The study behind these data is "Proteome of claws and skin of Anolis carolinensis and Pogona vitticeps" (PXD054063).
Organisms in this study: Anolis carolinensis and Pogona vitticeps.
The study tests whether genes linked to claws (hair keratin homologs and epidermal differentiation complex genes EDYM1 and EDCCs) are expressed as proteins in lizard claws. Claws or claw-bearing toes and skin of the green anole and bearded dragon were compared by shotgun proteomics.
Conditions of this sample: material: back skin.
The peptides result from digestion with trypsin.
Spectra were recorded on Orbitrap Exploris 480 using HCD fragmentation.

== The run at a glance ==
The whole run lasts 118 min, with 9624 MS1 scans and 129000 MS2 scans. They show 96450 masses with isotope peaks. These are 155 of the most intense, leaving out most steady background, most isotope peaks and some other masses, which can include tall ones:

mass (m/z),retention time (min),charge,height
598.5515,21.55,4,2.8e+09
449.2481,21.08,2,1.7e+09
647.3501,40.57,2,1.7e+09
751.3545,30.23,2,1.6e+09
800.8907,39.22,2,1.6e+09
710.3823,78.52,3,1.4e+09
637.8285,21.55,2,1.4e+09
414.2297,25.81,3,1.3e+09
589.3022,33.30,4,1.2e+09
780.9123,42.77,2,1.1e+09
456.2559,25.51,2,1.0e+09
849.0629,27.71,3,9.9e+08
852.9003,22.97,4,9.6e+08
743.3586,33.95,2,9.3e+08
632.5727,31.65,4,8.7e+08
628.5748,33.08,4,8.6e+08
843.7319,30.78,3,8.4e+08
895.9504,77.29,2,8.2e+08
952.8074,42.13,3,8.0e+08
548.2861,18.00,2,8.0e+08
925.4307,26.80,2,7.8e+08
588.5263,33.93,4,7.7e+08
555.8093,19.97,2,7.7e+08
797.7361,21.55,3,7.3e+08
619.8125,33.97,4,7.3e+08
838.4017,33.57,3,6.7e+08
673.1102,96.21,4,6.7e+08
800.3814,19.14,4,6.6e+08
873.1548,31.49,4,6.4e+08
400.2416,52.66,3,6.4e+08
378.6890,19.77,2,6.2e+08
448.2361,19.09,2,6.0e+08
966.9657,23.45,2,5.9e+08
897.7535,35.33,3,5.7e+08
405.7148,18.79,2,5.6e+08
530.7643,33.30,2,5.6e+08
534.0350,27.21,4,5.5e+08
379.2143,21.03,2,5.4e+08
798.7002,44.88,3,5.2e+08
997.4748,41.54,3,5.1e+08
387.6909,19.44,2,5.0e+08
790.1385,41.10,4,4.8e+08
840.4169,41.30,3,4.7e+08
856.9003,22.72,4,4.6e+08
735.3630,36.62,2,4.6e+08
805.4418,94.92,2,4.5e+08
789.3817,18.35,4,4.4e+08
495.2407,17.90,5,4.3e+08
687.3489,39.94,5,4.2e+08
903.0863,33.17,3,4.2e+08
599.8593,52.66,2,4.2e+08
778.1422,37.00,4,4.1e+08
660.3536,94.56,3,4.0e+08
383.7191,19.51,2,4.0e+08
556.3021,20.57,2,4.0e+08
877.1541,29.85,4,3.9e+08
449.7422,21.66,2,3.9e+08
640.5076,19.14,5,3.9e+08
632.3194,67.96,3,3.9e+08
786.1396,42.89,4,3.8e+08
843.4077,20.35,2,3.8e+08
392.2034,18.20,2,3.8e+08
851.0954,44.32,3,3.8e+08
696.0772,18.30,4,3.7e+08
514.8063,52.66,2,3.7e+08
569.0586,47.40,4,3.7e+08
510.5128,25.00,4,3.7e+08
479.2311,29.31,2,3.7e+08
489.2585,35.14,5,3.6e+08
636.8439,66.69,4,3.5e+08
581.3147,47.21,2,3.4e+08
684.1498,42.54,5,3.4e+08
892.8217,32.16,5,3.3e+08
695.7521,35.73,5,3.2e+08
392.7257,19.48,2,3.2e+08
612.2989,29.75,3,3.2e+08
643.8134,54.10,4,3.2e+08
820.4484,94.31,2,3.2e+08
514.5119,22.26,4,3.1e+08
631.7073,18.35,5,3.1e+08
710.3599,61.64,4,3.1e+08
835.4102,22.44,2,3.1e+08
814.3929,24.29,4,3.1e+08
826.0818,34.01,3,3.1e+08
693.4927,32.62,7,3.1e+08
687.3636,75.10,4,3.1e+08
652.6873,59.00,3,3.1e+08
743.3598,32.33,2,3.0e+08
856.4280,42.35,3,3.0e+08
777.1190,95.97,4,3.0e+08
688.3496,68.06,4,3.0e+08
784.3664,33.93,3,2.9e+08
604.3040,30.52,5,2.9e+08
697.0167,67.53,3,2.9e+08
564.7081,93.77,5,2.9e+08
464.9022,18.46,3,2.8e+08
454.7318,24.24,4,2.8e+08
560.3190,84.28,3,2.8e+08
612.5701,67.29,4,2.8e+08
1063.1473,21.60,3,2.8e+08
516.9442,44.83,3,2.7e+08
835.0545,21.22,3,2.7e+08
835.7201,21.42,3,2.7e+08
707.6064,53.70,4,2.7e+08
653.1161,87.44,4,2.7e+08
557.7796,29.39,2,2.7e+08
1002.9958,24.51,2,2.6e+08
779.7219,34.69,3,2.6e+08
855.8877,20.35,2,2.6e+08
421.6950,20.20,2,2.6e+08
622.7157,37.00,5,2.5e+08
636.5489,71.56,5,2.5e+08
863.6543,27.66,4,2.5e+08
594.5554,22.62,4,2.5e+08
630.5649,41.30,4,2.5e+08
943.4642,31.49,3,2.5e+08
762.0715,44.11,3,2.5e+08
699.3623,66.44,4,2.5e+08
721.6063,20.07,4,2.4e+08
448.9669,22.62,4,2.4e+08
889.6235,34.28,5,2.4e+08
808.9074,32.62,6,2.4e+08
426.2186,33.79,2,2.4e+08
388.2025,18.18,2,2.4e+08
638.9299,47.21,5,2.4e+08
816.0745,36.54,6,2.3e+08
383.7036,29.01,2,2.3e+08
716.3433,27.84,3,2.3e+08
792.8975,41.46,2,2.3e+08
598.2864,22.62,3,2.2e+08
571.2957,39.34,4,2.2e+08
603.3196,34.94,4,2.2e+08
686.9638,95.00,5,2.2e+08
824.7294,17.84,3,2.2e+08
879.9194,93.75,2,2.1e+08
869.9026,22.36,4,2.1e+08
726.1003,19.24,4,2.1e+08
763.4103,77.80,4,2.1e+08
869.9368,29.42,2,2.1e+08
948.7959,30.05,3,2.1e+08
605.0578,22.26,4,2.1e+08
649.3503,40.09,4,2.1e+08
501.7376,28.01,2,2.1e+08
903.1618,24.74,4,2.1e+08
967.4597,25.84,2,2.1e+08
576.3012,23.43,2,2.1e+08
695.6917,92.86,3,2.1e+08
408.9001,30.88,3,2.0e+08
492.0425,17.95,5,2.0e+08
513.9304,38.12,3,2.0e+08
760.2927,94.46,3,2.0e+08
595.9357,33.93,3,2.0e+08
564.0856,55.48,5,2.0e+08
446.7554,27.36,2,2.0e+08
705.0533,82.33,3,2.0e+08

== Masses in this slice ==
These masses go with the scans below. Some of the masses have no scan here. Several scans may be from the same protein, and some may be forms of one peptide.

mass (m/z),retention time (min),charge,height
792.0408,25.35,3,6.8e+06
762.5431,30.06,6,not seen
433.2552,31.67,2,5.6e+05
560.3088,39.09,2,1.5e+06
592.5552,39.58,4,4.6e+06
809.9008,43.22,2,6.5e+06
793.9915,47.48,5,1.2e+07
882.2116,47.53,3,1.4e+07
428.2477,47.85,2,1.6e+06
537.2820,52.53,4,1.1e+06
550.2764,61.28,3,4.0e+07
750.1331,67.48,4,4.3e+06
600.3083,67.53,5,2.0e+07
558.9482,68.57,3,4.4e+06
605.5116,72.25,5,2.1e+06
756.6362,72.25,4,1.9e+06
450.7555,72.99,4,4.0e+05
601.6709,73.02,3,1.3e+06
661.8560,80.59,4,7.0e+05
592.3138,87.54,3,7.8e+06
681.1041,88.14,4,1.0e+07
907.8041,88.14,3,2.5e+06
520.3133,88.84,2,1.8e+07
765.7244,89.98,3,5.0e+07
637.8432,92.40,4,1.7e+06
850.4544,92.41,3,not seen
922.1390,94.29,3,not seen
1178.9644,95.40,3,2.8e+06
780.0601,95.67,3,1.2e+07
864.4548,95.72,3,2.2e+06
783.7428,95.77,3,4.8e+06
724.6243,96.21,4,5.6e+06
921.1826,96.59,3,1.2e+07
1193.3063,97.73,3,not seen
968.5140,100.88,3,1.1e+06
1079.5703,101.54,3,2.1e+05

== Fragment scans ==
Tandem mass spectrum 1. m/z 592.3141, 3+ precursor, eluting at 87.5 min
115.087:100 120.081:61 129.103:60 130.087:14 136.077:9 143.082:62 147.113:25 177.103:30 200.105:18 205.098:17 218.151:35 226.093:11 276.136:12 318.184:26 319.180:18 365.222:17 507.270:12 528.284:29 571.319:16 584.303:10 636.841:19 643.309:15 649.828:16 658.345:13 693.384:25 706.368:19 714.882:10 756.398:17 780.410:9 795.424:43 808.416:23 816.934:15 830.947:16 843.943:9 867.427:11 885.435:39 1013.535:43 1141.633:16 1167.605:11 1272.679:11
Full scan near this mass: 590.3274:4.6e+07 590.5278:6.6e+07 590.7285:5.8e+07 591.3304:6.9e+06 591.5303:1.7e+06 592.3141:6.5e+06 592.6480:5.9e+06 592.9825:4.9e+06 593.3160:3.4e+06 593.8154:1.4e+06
Top candidate: no peptide assigned

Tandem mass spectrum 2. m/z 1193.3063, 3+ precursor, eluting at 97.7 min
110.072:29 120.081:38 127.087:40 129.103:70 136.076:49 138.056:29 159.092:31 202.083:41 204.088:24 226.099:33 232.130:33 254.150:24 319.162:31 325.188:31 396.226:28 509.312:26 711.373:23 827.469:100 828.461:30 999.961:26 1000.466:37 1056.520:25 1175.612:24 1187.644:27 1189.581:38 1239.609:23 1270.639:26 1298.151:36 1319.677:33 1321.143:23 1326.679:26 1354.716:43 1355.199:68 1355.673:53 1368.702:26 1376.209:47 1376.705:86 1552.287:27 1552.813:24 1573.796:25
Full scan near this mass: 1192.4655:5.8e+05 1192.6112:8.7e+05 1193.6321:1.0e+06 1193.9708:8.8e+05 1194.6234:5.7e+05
Top candidate: WNTEDKVSHVSTGGGASLELLEGK(carb)VLPGVAALSNV
Confidence: outside chance, 15%
Other contenders: WNTEDK(carb)VSHVSTGGGASLELLEGKVLPGVAALSNV [outside chance, 10%]; (carb)-WNTEDKVSHVSTGGGASLELLEGKVLPGVAALSNV [outside chance, 5%]
Peak annotations (first sequence):
110.072	imm(H)
159.092	imm(W)
232.130	y2
254.150	PGV internal
319.162	y3
325.188	PGVA internal
396.226	PGVAA internal
509.312	PGVAAL internal
827.469	y9
1319.677	b25++
1376.209	b26++
1376.705	b26++ iso1
1573.796	b31++

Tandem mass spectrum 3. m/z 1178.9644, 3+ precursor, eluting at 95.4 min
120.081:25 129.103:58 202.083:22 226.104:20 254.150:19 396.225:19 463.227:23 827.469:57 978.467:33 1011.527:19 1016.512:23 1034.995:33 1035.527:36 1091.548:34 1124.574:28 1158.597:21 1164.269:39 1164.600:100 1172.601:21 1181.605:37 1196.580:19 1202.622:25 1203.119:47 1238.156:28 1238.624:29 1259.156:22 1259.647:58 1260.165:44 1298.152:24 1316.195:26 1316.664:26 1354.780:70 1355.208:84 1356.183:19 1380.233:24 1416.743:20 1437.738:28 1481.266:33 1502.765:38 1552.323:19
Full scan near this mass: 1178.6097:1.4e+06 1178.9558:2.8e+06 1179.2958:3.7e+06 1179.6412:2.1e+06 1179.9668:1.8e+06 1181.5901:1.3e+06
Top candidate: WNTEDKVSHVSTGGGASLELLEGKVLPGVAALSNV
Confidence: uncertain, 60%
Peak annotations:
827.469	y9
978.467	b19++
1034.995	b20++
1091.548	b21++
1196.580	b10
1298.152	b25++
1481.266	b29++
1552.323	b31++

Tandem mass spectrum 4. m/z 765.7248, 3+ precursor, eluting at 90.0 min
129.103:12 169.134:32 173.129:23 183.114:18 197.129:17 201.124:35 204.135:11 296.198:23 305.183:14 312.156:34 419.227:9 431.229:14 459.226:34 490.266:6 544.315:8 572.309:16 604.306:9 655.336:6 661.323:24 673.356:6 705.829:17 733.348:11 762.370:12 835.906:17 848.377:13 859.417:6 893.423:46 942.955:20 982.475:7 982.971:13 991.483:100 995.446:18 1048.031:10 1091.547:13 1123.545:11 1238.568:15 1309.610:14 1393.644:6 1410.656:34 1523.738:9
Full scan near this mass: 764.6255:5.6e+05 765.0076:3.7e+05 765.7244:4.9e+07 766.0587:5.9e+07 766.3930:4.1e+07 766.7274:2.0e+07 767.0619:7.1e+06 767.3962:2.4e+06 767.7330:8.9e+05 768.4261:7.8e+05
Top candidate: ISLPVDFITADKFDENANTGK
Confidence: secure, 99%
Peak annotations:
129.103	y1-H2O
169.134	PV-CO internal
173.129	a2
183.114	b2-H2O
197.129	PV internal
201.124	b2
204.135	y2
296.198	b3-H2O
305.183	y3
312.156	PVD internal
419.227	y4
459.226	PVDF internal
490.266	y5
572.309	PVDFI internal
604.306	y6
661.323	y18+++
673.356	PVDFIT internal
705.829	y13++
733.348	y7
762.370	y14++
835.906	y15++
848.377	y8
893.423	y16++
942.955	y17++
982.475	y18-H2O++
982.971	y18-NH3++
991.483	y18++
995.446	y9
1048.031	y19++
1091.547	y20++
1123.545	y10
1238.568	y11
1309.610	y12
1410.656	y13
1523.738	y14

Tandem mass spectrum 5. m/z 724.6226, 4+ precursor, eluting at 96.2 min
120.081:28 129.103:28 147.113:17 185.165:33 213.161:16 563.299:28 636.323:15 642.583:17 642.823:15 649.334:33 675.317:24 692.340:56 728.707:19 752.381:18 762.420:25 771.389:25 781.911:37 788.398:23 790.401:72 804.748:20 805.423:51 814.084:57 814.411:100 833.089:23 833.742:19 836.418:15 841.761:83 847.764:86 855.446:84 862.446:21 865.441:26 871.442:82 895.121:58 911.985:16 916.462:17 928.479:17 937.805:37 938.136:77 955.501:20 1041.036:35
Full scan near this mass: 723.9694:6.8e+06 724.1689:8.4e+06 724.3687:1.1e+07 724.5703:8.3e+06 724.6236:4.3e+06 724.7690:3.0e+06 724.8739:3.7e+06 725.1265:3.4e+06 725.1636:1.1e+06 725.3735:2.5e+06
Top candidate: VLN(deam)NMEIGNSLFDEEGSKIVKDLMAK
Confidence: outside chance, 30%
Other contenders: VLNN(deam)MEIGNSLFDEEGSKIVKDLMAK [outside chance, 30%]; VLNNMEIGNSLFDEEGSKIVKDLMAK as its M+1 isotope [outside chance, 25%]
Peak annotations (first sequence):
120.081	imm(F)
129.103	y1-H2O
147.113	y1
185.165	a2
213.161	b2
642.823	y23++++
781.911	y14++
855.446	y15++
911.985	y16++
955.501	y17++
1041.036	y19++

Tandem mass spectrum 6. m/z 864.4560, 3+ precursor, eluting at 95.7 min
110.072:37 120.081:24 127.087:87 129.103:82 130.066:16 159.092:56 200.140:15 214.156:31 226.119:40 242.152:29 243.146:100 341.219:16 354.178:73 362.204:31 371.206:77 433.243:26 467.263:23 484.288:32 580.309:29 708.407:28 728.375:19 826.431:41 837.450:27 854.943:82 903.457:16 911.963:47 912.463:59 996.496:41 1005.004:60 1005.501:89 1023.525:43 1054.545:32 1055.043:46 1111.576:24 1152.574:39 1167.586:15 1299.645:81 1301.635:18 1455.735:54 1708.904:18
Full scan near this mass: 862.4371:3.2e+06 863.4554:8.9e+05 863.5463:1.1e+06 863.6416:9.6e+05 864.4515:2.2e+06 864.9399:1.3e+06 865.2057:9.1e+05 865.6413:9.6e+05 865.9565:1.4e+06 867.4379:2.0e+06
Top candidate: AK(carb)QIVWNGPVGVFEWEKFAGGTK
Confidence: probable, 90%
Peak annotations:
120.081	imm(F)
129.103	y1-H2O
159.092	imm(W)
214.156	QI-CO internal
226.119	b2-NH3
242.152	QI internal
243.146	b2
341.219	QIV internal
354.178	b3-NH3
362.204	y4
371.206	b3
433.243	y5
467.263	b4-NH3
484.288	b4
580.309	y6
708.407	y7
728.375	y13++
826.431	y15++
837.450	y8
854.943	y16++
903.457	y17-NH3++
911.963	y17++
912.463	y17++ iso1
996.496	y18-NH3++
1005.004	y18++
1005.501	y18++ iso1
1023.525	y9
1054.545	y19++
1055.043	y19++ iso1
1152.574	y10
1299.645	y11
1455.735	y13

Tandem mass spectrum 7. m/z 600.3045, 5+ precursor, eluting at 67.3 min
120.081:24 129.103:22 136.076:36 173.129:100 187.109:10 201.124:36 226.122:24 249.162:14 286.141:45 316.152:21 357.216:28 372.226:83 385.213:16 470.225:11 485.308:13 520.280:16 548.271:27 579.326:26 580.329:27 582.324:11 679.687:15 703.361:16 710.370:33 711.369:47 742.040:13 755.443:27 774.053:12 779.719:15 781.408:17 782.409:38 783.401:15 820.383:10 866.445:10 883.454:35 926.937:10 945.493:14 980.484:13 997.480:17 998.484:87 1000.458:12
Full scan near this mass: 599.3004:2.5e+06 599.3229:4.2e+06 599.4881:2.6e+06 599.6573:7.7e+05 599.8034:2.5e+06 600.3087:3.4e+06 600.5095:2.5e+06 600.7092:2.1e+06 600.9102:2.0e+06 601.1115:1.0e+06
Top candidate: LGDVYINDAFGTAHRAHSSMVGVNLPQK
Confidence: probable, 90%
Peak annotations:
120.081	imm(F)
129.103	y1-H2O
136.076	imm(Y)
286.141	b3
357.216	a4
372.226	y3
385.213	b4
485.308	y4
520.280	a5
548.271	b5
582.324	y5-NH3
679.687	y19+++
703.361	y20+++
755.443	y7
779.719	y22+++
866.445	y16++
945.493	y18++
998.484	b19-NH3++
Likely also present: SLDTAMSFVAR, 2+, precursor 599.30. Ions: b2 201.124, b3 316.152, y5 579.326, y6 710.370, y7 781.408, y9 997.480

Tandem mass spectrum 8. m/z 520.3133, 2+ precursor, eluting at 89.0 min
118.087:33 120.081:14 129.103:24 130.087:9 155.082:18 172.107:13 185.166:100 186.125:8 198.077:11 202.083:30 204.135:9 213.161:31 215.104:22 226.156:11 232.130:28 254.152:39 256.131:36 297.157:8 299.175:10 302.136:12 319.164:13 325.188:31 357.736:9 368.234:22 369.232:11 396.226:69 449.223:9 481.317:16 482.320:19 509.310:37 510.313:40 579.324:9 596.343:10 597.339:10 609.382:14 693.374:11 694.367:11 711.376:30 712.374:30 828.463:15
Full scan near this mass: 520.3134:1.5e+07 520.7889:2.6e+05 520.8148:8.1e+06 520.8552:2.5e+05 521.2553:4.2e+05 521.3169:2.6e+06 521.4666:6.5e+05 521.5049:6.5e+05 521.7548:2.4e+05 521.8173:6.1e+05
Top candidate: VLPGVAALSNV
Confidence: favoured, 75%
Peak annotations:
118.087	y1
185.166	a2
213.161	b2
215.104	y2-NH3
232.130	y2
254.152	PGV internal
302.136	y3-NH3
319.164	y3
325.188	PGVA internal
396.226	PGVAA internal
509.310	PGVAAL internal

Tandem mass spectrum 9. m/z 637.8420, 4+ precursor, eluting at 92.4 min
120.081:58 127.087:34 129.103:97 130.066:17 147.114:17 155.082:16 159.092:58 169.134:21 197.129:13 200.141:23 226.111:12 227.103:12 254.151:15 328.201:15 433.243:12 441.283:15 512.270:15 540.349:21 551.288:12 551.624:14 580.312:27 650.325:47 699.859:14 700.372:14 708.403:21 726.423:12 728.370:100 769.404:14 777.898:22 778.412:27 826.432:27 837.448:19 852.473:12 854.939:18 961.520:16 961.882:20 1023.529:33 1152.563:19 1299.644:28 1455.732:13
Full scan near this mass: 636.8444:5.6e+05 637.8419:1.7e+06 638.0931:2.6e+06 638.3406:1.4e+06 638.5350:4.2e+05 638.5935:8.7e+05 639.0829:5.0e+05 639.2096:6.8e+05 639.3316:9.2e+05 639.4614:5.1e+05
Against scan 6, the neutral mass is about 43.01 Da lighter. The peaks in common include scan 6's y8, y9, y10, y11, y13, y13++, y15++ and y16++. Shifted by that mass: that scan's b2 to 200.141, b3 to 328.201, b4 to 441.283.
Top candidate: AKQIVWNGPVGVFEWEKFAGGTK
Confidence: secure, 99%
Peak annotations:
120.081	imm(F)
127.087	GP-CO internal
129.103	y1-H2O
147.114	y1
155.082	GP internal
159.092	imm(W)
169.134	PV-CO internal
197.129	PV internal
200.141	b2
254.151	GPV internal
328.201	b3
433.243	y5
441.283	b4
512.270	y9++
540.349	b5
551.288	y15+++
551.624	y15+++ iso1
580.312	y6
650.325	y11++
699.859	y12++
708.403	y7
726.423	b6
728.370	y13++
777.898	y14++
826.432	y15++
837.448	y8
854.939	y16++
1023.529	y9
1152.563	y10
1299.644	y11
1455.732	y13

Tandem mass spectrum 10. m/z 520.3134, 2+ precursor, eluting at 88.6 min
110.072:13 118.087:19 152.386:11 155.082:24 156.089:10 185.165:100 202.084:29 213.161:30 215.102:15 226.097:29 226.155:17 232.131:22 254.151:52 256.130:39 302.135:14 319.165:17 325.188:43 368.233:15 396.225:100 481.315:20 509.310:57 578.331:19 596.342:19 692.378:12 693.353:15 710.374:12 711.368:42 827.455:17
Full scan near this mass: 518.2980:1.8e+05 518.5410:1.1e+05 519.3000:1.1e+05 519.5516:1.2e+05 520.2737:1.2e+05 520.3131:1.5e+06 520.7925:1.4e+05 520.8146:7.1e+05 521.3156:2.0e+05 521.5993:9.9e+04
Top candidate: VLPGVAALSNV
Confidence: favoured, 80%
Peak annotations:
118.087	y1
185.165	a2
213.161	b2
215.102	y2-NH3
232.131	y2
254.151	PGV internal
302.135	y3-NH3
319.165	y3
325.188	PGVA internal
396.225	PGVAA internal
509.310	PGVAAL internal

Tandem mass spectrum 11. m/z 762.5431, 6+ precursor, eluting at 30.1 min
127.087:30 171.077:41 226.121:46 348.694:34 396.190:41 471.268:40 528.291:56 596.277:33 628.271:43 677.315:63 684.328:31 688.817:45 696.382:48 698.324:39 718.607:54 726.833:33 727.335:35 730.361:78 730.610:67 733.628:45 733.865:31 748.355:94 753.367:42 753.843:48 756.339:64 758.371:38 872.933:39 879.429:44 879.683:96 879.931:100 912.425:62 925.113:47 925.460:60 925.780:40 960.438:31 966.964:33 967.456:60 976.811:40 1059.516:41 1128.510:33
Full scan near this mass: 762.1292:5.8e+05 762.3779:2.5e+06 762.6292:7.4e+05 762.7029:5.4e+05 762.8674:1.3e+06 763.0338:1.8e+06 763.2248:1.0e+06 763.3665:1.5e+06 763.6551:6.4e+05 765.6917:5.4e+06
Top candidate: no confident match

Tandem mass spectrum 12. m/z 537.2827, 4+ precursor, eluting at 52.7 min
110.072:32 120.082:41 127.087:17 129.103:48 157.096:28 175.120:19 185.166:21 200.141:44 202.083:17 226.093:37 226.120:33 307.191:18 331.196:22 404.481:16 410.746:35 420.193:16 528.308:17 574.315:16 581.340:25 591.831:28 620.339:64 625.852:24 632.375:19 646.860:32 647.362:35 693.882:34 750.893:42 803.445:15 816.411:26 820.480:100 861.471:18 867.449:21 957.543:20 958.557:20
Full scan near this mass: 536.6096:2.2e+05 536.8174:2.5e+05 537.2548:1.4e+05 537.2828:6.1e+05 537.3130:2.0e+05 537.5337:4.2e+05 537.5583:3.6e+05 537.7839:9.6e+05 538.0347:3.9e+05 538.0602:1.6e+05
Top candidate: VSNLTMNFGPQHPAAHGVLR
Confidence: probable, 90%
Peak annotations:
110.072	imm(H)
120.082	imm(F)
129.103	GV-CO internal
157.096	GV internal
175.120	y1
202.083	SN internal
226.120	PQ internal
410.746	y8++
591.831	y11++
620.339	y12++
693.882	y13++
750.893	y14++
803.445	y8-NH3
816.411	y15++
820.480	y8
957.543	y9

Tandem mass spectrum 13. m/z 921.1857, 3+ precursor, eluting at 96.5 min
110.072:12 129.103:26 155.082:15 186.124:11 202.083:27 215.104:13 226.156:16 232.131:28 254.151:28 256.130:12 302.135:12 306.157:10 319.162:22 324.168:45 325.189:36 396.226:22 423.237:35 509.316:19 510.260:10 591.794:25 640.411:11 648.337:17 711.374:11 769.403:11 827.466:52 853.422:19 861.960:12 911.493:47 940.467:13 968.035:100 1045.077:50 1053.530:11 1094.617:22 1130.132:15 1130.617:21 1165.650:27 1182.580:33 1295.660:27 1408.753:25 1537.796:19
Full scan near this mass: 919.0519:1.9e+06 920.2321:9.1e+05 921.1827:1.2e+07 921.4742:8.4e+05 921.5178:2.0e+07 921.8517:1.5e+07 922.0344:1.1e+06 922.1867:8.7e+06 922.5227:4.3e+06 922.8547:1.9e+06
Top candidate: VSHVSTGGGASLELLEGKVLPGVAALSNV
Confidence: probable, 90%
Peak annotations:
110.072	imm(H)
155.082	PG internal
186.124	GK internal
202.083	SN internal
215.104	y2-NH3
232.131	y2
254.151	PGV internal
302.135	y3-NH3
319.162	y3
324.168	b3
325.189	PGVA internal
396.226	PGVAA internal
423.237	b4
591.794	b13++
648.337	b14++
769.403	b16++
827.466	y9
853.422	b10
861.960	b18++
911.493	b19++
968.035	b20++
1045.077	b22++
1053.530	b12
1094.617	b23++
1130.132	b24++
1165.650	b25++
1182.580	b13
1295.660	b14
1408.753	b15
1537.796	b16

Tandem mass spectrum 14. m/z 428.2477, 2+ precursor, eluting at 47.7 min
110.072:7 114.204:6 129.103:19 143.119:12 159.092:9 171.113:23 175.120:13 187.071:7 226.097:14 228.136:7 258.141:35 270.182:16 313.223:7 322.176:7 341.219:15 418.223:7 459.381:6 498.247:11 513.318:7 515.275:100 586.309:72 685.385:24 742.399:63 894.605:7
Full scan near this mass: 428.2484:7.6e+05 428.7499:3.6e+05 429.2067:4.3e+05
Top candidate: LGVAPGWR
Confidence: secure, 99%
Peak annotations:
143.119	a2
159.092	imm(W)
171.113	b2
175.120	y1
228.136	GVA internal
258.141	y4++
270.182	b3
313.223	a4
341.219	b4
418.223	y3
498.247	y4-NH3
515.275	y4
586.309	y5
685.385	y6
742.399	y7

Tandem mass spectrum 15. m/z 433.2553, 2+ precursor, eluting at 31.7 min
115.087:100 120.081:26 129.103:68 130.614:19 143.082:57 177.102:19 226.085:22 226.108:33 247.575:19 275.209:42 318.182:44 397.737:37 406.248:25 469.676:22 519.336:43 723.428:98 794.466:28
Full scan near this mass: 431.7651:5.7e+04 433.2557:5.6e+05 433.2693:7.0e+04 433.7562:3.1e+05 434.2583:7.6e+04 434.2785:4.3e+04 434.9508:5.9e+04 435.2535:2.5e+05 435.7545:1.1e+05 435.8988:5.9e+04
Top candidate: AAGFLMKK
Confidence: secure, 99%
Peak annotations:
115.087	a2
120.081	imm(F)
129.103	y1-H2O
143.082	b2
275.209	y2
318.182	GFL internal
397.737	y7++
406.248	y3
519.336	y4
723.428	y6
794.466	y7

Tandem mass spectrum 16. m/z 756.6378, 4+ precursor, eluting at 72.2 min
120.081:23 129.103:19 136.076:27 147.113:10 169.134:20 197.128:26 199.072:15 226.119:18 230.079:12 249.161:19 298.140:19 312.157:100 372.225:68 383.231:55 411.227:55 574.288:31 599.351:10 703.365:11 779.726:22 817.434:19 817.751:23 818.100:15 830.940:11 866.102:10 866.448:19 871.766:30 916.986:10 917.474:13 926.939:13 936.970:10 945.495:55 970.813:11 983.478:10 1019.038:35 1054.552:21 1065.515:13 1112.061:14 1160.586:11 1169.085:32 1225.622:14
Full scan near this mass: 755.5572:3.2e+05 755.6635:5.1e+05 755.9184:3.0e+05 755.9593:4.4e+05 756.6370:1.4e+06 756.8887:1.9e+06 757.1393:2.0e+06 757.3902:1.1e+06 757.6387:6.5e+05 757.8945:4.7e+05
Against scan 7, the neutral mass is about 26.04 Da heavier. Recurring here: that scan's y3, y16++, y18++, y20+++ and y22+++.
Top candidate: (+26)-LGDVYINDAFGTAHRAHSSMVGVNLPQK
Confidence: probable, 90%
Peak annotations:
120.081	imm(F)
129.103	y1-H2O
136.076	imm(Y)
147.113	y1
169.134	a2
197.128	b2
226.119	PQ internal
230.079	ND internal
312.157	b3
372.225	y3
383.231	a4
411.227	b4
574.288	b5
599.351	y5
703.365	y20+++
779.726	y22+++
830.940	y15++
866.448	y16++
871.766	y24+++
916.986	y17++
936.970	y18-NH3++
945.495	y18++
1019.038	y19++
1054.552	y20++
1112.061	y21++
1160.586	y22-NH3++
1169.085	y22++
1225.622	y23++

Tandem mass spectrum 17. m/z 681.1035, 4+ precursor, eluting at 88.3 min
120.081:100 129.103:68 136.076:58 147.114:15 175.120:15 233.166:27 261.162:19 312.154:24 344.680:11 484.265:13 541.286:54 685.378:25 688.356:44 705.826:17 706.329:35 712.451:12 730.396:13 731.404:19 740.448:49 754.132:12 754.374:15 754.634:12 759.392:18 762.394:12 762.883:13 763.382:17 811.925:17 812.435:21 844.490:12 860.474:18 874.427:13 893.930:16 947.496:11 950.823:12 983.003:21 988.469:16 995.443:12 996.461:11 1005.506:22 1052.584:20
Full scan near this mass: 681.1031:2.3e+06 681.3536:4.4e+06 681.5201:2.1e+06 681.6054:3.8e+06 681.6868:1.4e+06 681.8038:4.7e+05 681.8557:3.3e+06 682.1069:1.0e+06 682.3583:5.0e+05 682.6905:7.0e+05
Top candidate: NGVRISLPVDFITADKFDENANTGK
Confidence: uncertain, 60%
Peak annotations:
120.081	imm(F)
129.103	y1-H2O
147.114	y1
312.154	PVD internal
705.826	y13++
712.451	a7
740.448	b7
995.443	y9

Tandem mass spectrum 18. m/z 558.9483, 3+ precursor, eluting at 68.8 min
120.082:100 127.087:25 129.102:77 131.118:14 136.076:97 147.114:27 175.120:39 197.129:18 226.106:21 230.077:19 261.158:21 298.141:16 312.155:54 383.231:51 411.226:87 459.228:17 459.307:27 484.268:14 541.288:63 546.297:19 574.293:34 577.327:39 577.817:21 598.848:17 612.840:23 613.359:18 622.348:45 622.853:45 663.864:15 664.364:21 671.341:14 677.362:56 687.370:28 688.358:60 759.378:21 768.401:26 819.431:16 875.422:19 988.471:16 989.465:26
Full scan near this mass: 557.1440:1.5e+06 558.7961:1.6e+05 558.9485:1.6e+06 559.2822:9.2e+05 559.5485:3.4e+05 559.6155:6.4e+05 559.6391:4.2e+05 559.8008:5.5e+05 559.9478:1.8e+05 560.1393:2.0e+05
Relative to scan 16, the neutral mass is about 1348.70 Da lighter. Shared peaks include that scan's b2, b3, b4 and b5.
Top candidate: (+26)-LGDVYINDAFGTAHR
Confidence: probable, 90%
Peak annotations:
120.082	imm(F)
136.076	imm(Y)
175.120	y1
197.129	b2
230.077	ND internal
312.155	b3
383.231	a4
411.226	b4
484.268	y4
541.288	y5
546.297	a5
574.293	b5
671.341	y6-NH3
687.370	b6
688.358	y6
759.378	y7
988.471	y9

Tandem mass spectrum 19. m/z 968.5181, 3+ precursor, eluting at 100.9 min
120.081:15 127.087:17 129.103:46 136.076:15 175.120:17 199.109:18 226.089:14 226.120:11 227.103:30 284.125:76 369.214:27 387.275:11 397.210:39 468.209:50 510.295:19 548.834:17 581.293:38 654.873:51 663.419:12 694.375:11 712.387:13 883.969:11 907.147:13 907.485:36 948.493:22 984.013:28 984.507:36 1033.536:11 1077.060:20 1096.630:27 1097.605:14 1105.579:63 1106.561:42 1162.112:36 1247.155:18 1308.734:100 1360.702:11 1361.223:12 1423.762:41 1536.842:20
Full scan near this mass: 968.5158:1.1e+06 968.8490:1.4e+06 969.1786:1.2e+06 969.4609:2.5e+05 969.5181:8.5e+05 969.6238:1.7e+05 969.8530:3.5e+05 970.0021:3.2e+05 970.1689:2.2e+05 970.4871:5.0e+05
Top candidate: (ac)-AAPEGLLGSVAETEIDPDGTFKYILVR
Confidence: probable, 90%
Peak annotations:
120.081	imm(F)
136.076	imm(Y)
175.120	y1
199.109	PE-CO internal
227.103	PE internal
284.125	PEG internal
387.275	y3
397.210	PEGL internal
468.209	b5
510.295	PEGLL internal
548.834	y9++
581.293	b6
654.873	y11++
663.419	y5
694.375	b7
712.387	y12++
883.969	y15++
907.147	y25+++
907.485	y25+++ iso1
948.493	y16++
984.013	y17++
984.507	y17++ iso1
1033.536	y18++
1077.060	y19++
1096.630	y9
1105.579	y20++
1162.112	y21++
1247.155	y23++
1308.734	y11
1423.762	y12
1536.842	y13

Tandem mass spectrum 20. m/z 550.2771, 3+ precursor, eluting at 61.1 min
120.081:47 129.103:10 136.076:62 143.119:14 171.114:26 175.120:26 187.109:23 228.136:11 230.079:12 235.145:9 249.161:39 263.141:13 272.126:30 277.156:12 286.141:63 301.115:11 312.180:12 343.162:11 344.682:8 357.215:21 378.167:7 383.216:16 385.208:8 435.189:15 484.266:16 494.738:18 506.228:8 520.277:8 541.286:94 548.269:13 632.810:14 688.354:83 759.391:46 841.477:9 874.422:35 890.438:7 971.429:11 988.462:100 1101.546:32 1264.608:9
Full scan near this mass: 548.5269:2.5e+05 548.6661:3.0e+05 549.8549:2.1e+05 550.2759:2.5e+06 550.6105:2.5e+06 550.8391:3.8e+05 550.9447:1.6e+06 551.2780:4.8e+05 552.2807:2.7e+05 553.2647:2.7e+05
Relative to scan 18, this peptide measures about 26.01 Da lighter. The peaks in common include that scan's y1, y4, y5, y6, y7 and y9. Shifted by that mass: that scan's b2 to 171.114, b3 to 286.141, b4 to 385.208, b5 to 548.269.
Top candidate: LGDVYINDAFGTAHR
Confidence: secure, 99%
Peak annotations:
120.081	imm(F)
136.076	imm(Y)
143.119	a2
171.114	b2
175.120	y1
228.136	IN internal
230.079	ND internal
235.145	VY-CO internal
249.161	YI-CO internal
263.141	VY internal
272.126	GDV internal
277.156	YI internal
286.141	b3
301.115	NDA internal
312.180	y2
343.162	IND internal
344.682	y6++
357.215	a4
378.167	DVY internal
383.216	y3
385.208	b4
435.189	GDVY internal
484.266	y4
494.738	y9++
506.228	YIND internal
520.277	a5
541.286	y5
548.269	b5
632.810	y11++
688.354	y6
759.391	y7
874.422	y8
890.438	b8
971.429	y9-NH3
988.462	y9
1101.546	y10
1264.608	y11

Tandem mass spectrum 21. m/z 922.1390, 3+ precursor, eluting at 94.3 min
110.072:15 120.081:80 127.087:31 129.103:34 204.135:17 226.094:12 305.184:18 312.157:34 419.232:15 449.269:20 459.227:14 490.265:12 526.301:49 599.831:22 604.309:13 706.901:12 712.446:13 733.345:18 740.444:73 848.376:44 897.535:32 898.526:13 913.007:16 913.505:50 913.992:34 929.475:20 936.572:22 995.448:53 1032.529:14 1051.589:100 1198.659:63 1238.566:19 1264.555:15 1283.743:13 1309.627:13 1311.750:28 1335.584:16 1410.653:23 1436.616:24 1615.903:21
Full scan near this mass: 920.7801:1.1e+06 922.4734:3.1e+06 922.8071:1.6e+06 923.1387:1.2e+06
Relative to scan 4, the neutral mass is about 469.24 Da heavier. Recurring here: that scan's y2, y3, y4, y5, y6, y7, y8 and y9.
Top candidate: NGVRISLPVDFITADK(carb)FDENANTGK
Confidence: probable, 90%
Peak annotations:
120.081	imm(F)
129.103	y1-H2O
204.135	y2
305.184	y3
312.157	PVD internal
419.232	y4
459.227	PVDF internal
490.265	y5
526.301	b10++
599.831	b11++
604.309	y6
706.901	b13++
712.446	a7
733.345	y7
740.444	b7
848.376	y8
936.572	b9
995.448	y9
1051.589	b10
1198.659	b11
1264.555	y11-NH3
1311.750	b12
1335.584	y12-NH3
1436.616	y13-NH3

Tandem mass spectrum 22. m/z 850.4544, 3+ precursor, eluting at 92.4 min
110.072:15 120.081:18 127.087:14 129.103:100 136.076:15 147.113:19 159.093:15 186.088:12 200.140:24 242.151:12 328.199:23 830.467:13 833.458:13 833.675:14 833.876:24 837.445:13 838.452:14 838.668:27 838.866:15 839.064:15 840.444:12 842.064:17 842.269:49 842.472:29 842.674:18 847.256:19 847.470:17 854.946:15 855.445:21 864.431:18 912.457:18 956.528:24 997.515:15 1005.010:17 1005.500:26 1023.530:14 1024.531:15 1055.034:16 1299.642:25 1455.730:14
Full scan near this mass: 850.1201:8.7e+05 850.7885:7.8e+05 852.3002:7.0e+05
Relative to scan 9, the neutral mass is about 1.00 Da heavier. Shared peaks include that scan's b2, b3, y1, y8, y9, y11, y13 and y16++.
Top candidate: AKQIVWN(deam)GPVGVFEWEKFAGGTK
Confidence: probable, 85%
Other contenders: AKQIVWNGPVGVFEWEKFAGGTK as its M+1 isotope [outside chance, 5%]
Peak annotations (first sequence):
120.081	imm(F)
129.103	y1-H2O
147.113	y1
159.093	imm(W)
186.088	AGG internal
200.140	b2
328.199	b3
837.445	y8
838.452	y8 iso1
854.946	y16++
855.445	y16++ iso1
912.457	y17++
1005.500	y18++
1023.530	y9
1024.531	y9 iso1
1055.034	y19++
1299.642	y11
1455.730	y13

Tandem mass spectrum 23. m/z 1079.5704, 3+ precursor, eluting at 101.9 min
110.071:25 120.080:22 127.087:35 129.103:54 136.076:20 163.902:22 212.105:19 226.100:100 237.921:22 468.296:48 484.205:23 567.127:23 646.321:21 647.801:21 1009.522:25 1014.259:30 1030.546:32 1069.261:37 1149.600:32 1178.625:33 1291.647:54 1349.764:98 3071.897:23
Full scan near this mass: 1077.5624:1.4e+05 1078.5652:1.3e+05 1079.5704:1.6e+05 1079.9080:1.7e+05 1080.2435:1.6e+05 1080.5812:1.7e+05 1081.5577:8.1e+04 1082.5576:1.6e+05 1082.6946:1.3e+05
Top candidate: RTEPNFTLAFNPQEELPLLQEMGLPVPR
Confidence: uncertain, 60%
Peak annotations:
120.080	imm(F)
468.296	y4
484.205	PQEE internal
646.321	b11++
1009.522	y9-NH3
1030.546	b9
1291.647	b11
1349.764	y12

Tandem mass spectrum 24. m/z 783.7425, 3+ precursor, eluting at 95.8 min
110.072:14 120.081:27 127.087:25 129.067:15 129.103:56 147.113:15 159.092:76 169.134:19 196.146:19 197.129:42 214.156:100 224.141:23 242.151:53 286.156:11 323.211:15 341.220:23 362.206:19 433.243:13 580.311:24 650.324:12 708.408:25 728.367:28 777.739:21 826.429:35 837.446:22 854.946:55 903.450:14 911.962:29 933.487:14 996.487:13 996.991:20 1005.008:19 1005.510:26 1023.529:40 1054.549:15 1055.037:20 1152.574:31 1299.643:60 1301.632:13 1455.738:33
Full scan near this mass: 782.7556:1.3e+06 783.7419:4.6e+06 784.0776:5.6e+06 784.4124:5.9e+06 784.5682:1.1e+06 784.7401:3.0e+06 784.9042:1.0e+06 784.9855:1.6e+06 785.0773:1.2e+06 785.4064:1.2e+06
Compared with scan 9, this peptide measures about 199.13 Da lighter. The peaks in common include that scan's y9, y10, y11, y11++, y13, y13++, y15++ and y16++. Shifted by that mass: that scan's b4 to 242.151 (b2 here), b5 to 341.220 (b3 here).
Top candidate: QIVWNGPVGVFEWEKFAGGTK
Confidence: secure, 99%
Peak annotations:
120.081	imm(F)
129.067	AG internal
129.103	y1-H2O
147.113	y1
159.092	imm(W)
169.134	PV-CO internal
197.129	PV internal
214.156	a2
224.141	b2-H2O
242.151	b2
286.156	VW internal
323.211	b3-H2O
341.220	b3
362.206	y4
433.243	y5
580.311	y6
650.324	y11++
708.408	y7
728.367	y13++
777.739	prec-H2O+++
826.429	y15++
837.446	y8
854.946	y16++
903.450	y17-NH3++
911.962	y17++
933.487	b9-H2O
996.487	y18-NH3++
996.991	y18-NH3++ iso1
1005.008	y18++
1005.510	y9-H2O
1023.529	y9
1054.549	y19++
1152.574	y10
1299.643	y11
1455.738	y13

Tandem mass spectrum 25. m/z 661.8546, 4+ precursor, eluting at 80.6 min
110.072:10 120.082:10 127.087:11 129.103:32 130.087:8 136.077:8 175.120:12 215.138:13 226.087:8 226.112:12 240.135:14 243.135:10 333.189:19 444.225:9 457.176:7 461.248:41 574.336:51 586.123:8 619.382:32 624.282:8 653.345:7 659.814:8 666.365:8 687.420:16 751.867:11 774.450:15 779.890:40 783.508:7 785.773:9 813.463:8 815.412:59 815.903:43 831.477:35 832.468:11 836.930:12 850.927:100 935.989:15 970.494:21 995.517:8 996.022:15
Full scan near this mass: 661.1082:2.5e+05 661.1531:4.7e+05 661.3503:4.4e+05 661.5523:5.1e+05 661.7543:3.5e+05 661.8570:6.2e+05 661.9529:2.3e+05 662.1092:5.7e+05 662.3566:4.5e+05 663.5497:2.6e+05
Top candidate: VVLHYYQRPSEADAALGSLLQSAR
Confidence: probable, 90%
Peak annotations:
110.072	imm(H)
136.077	imm(Y)
175.120	y1
333.189	y3
444.225	y4-NH3
461.248	y4
574.336	y5
687.420	y6
774.450	y7
779.890	b13++
813.463	y8-H2O
815.412	b14++
831.477	y8
850.927	b15++
935.989	b17++
970.494	b18-H2O++

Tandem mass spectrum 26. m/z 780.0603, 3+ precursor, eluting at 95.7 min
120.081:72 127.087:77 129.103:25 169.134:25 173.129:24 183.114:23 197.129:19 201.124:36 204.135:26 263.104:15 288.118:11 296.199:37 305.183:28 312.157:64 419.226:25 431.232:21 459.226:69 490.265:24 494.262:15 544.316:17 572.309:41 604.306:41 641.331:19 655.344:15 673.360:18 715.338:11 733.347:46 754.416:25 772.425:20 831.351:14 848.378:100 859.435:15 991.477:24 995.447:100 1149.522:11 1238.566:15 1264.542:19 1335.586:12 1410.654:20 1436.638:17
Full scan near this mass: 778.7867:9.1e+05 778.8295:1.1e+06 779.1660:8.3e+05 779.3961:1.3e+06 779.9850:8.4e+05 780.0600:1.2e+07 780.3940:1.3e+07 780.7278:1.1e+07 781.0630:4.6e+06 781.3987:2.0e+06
Top candidate: not identified

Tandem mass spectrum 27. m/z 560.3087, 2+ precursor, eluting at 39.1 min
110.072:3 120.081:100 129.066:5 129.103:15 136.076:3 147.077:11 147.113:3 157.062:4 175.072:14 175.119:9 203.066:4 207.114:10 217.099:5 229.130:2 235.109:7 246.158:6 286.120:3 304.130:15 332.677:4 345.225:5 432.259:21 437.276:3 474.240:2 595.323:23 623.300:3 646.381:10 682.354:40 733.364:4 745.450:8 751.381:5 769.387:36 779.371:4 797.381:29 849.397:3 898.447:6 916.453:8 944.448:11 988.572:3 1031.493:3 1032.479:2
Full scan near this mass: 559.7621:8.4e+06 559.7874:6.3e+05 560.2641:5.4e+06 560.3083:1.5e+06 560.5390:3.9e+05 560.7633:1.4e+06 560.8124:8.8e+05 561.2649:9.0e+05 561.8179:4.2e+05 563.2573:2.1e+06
Top candidate: MDKVVEVTAK
Confidence: probable, 90%
Peak annotations:
129.103	y1-H2O
147.113	y1
437.276	y8++
474.240	b4
646.381	y6
745.450	y7
988.572	y9

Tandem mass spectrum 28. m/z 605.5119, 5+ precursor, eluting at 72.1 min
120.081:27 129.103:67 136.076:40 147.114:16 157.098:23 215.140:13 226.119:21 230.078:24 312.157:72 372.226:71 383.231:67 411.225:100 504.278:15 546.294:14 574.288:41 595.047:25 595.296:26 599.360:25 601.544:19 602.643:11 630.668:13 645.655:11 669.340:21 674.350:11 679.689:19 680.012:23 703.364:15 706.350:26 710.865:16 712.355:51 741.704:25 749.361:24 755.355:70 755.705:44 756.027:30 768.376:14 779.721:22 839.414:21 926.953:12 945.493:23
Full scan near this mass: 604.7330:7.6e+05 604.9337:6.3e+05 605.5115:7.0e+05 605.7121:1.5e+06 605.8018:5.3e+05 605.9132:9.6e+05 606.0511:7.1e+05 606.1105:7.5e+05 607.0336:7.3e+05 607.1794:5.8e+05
Top candidate: (+26)-LGDVYINDAFGTAHRAHSSMVGVNLPQK
Confidence: uncertain, 40%
Peak annotations:
120.081	imm(F)
129.103	y1-H2O
136.076	imm(Y)
147.114	y1
157.098	VG internal
226.119	PQ internal
230.078	ND internal
312.157	b3
372.226	y3
383.231	a4
411.225	b4
546.294	a5
574.288	b5
599.360	y5
630.668	y18+++
679.689	y19+++
703.364	y20+++
741.704	y21+++
779.721	y22+++
945.493	y18++

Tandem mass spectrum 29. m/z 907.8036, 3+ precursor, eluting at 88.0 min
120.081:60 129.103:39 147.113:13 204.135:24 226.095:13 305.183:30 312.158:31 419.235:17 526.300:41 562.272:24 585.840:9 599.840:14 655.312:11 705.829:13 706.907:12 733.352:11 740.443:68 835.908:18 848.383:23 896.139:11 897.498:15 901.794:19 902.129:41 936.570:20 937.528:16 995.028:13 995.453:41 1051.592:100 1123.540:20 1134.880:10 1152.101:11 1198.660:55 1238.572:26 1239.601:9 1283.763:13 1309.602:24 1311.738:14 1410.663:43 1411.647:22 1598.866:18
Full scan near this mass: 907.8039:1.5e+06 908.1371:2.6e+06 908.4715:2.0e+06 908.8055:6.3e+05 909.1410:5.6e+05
Relative to scan 21, this peptide measures about 43.01 Da lighter. Recurring here: scan 21's b11++, b12, b13++, y2, y3, y7, y8 and y9.
Top candidate: NGVRISLPVDFITADKFDENANTGK
Confidence: secure, 99%
Peak annotations:
120.081	imm(F)
129.103	y1-H2O
147.113	y1
204.135	y2
305.183	y3
312.158	PVD internal
526.300	b10++
562.272	y10++
599.840	b11++
655.312	y12++
705.829	y13++
706.907	b13++
733.352	y7
740.443	b7
835.908	y15++
848.383	y8
901.794	prec-H2O+++
902.129	prec-NH3+++
936.570	b9
937.528	b17++
995.028	b18++
995.453	y9
1051.592	b10
1123.540	y10
1152.101	b21++
1198.660	b11
1238.572	y11
1309.602	y12
1311.738	b12
1410.663	y13
1598.866	b15

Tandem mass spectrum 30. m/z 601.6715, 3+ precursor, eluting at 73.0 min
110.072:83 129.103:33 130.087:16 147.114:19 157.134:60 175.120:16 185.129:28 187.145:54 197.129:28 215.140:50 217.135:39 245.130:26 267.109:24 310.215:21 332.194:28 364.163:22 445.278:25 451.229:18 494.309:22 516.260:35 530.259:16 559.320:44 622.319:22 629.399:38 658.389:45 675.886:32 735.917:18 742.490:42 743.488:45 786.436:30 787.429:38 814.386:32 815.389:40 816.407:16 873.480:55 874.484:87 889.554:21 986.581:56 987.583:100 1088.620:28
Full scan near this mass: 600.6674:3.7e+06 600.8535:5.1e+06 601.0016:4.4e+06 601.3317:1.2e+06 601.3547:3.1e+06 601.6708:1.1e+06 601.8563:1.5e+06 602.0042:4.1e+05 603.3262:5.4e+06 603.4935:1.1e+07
Top candidate: ALEHPEHPFLAILGGAK as its M+3 isotope
Confidence: secure, 99%
Peak annotations:
110.072	imm(H)
129.103	y1-H2O
130.087	y1-NH3
147.114	y1
157.134	a2
185.129	b2
332.194	y4
364.163	EHP internal
445.278	y5
451.229	b4
629.399	y7
742.490	y8
743.488	y8 iso1
814.386	b7
815.389	b7 iso1
889.554	y9

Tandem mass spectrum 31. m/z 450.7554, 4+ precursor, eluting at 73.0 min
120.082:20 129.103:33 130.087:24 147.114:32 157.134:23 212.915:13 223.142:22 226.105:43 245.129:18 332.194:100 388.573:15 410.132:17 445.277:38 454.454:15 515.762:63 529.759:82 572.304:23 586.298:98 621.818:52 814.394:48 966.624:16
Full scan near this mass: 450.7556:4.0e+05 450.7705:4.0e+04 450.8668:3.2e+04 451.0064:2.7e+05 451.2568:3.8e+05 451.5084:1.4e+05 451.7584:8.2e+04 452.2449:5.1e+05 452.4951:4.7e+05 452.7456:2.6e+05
Top candidate: ALEHPEHPFLAILGGAK
Confidence: probable, 90%
Peak annotations:
120.082	imm(F)
129.103	y1-H2O
130.087	y1-NH3
147.114	y1
157.134	a2
223.142	y5++
245.129	PF internal
332.194	y4
445.277	y5
529.759	b9++
586.298	b10++
621.818	b11++
814.394	b7

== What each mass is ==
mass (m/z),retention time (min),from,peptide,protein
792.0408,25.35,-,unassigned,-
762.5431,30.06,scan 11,unassigned,-
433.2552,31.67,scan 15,AAGFLMKK,PGK1
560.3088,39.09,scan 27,MDKVVEVTAK,PGK1
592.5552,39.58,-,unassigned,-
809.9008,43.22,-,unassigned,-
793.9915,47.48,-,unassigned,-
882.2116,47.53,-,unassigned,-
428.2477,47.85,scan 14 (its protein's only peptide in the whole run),LGVAPGWR,UCHL1 (rests on one peptide)
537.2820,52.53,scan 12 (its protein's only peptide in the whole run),VSNLTMNFGPQHPAAHGVLR,NDUFS2 (rests on one peptide)
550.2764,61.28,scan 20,LGDVYINDAFGTAHR,PGK1
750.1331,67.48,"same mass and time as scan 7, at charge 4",LGDVYINDAFGTAHRAHSSMVGVNLPQK,PGK1
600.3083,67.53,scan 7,LGDVYINDAFGTAHRAHSSMVGVNLPQK,PGK1
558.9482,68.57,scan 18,(+26)-LGDVYINDAFGTAHR,PGK1
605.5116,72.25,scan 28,(+26)-LGDVYINDAFGTAHRAHSSMVGVNLPQK (only a guess),"PGK1, if the peptide is right"
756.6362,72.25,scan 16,(+26)-LGDVYINDAFGTAHRAHSSMVGVNLPQK,PGK1
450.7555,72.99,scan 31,ALEHPEHPFLAILGGAK,PGK1
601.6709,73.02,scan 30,ALEHPEHPFLAILGGAK as its M+3 isotope,PGK1
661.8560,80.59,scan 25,VVLHYYQRPSEADAALGSLLQSAR,PFAS
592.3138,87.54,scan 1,unassigned,-
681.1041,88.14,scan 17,NGVRISLPVDFITADKFDENANTGK (uncertain),"PGK1, if the peptide is right"
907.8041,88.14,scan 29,NGVRISLPVDFITADKFDENANTGK,PGK1
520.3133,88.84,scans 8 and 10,VLPGVAALSNV (uncertain),"PGK1, if the peptide is right"
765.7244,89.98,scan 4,ISLPVDFITADKFDENANTGK,PGK1
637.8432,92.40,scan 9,AKQIVWNGPVGVFEWEKFAGGTK,PGK1
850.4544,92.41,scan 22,AKQIVWN(deam)GPVGVFEWEKFAGGTK,PGK1
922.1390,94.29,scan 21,NGVRISLPVDFITADK(carb)FDENANTGK,PGK1
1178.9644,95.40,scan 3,WNTEDKVSHVSTGGGASLELLEGKVLPGVAALSNV (uncertain),"PGK1, if the peptide is right"
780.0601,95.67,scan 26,unassigned,-
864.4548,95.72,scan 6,AK(carb)QIVWNGPVGVFEWEKFAGGTK,PGK1
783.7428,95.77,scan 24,QIVWNGPVGVFEWEKFAGGTK,PGK1
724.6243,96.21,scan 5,VLN(deam)NMEIGNSLFDEEGSKIVKDLMAK (uncertain),PGK1
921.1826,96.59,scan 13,VSHVSTGGGASLELLEGKVLPGVAALSNV,PGK1
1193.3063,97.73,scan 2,WNTEDKVSHVSTGGGASLELLEGK(carb)VLPGVAALSNV (only a guess),"PGK1, if the peptide is right"
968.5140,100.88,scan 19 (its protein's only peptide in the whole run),(ac)-AAPEGLLGSVAETEIDPDGTFKYILVR,14 kDa phosphohistidine phosphatase-like (A0A6J0VCB4) (rests on one peptide)
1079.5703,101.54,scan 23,RTEPNFTLAFNPQEELPLLQEMGLPVPR (uncertain),"PFAS, if the peptide is right"

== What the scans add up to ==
- Scans 4, 5, 6, 7, 9, 13, 15, 16, 18, 20, 21, 22, 24, 27, 29, 30 and 31: 11 peptides of Phosphoglycerate kinase (PGK1, A0A6J0SUG5). These scans cover residues 157-192, 200-216, 247-272, 276-300, 331-353, 356-365 and 389-417 of its 417 residues. Scans 2, 3, 8, 10, 17 and 28 may belong here too.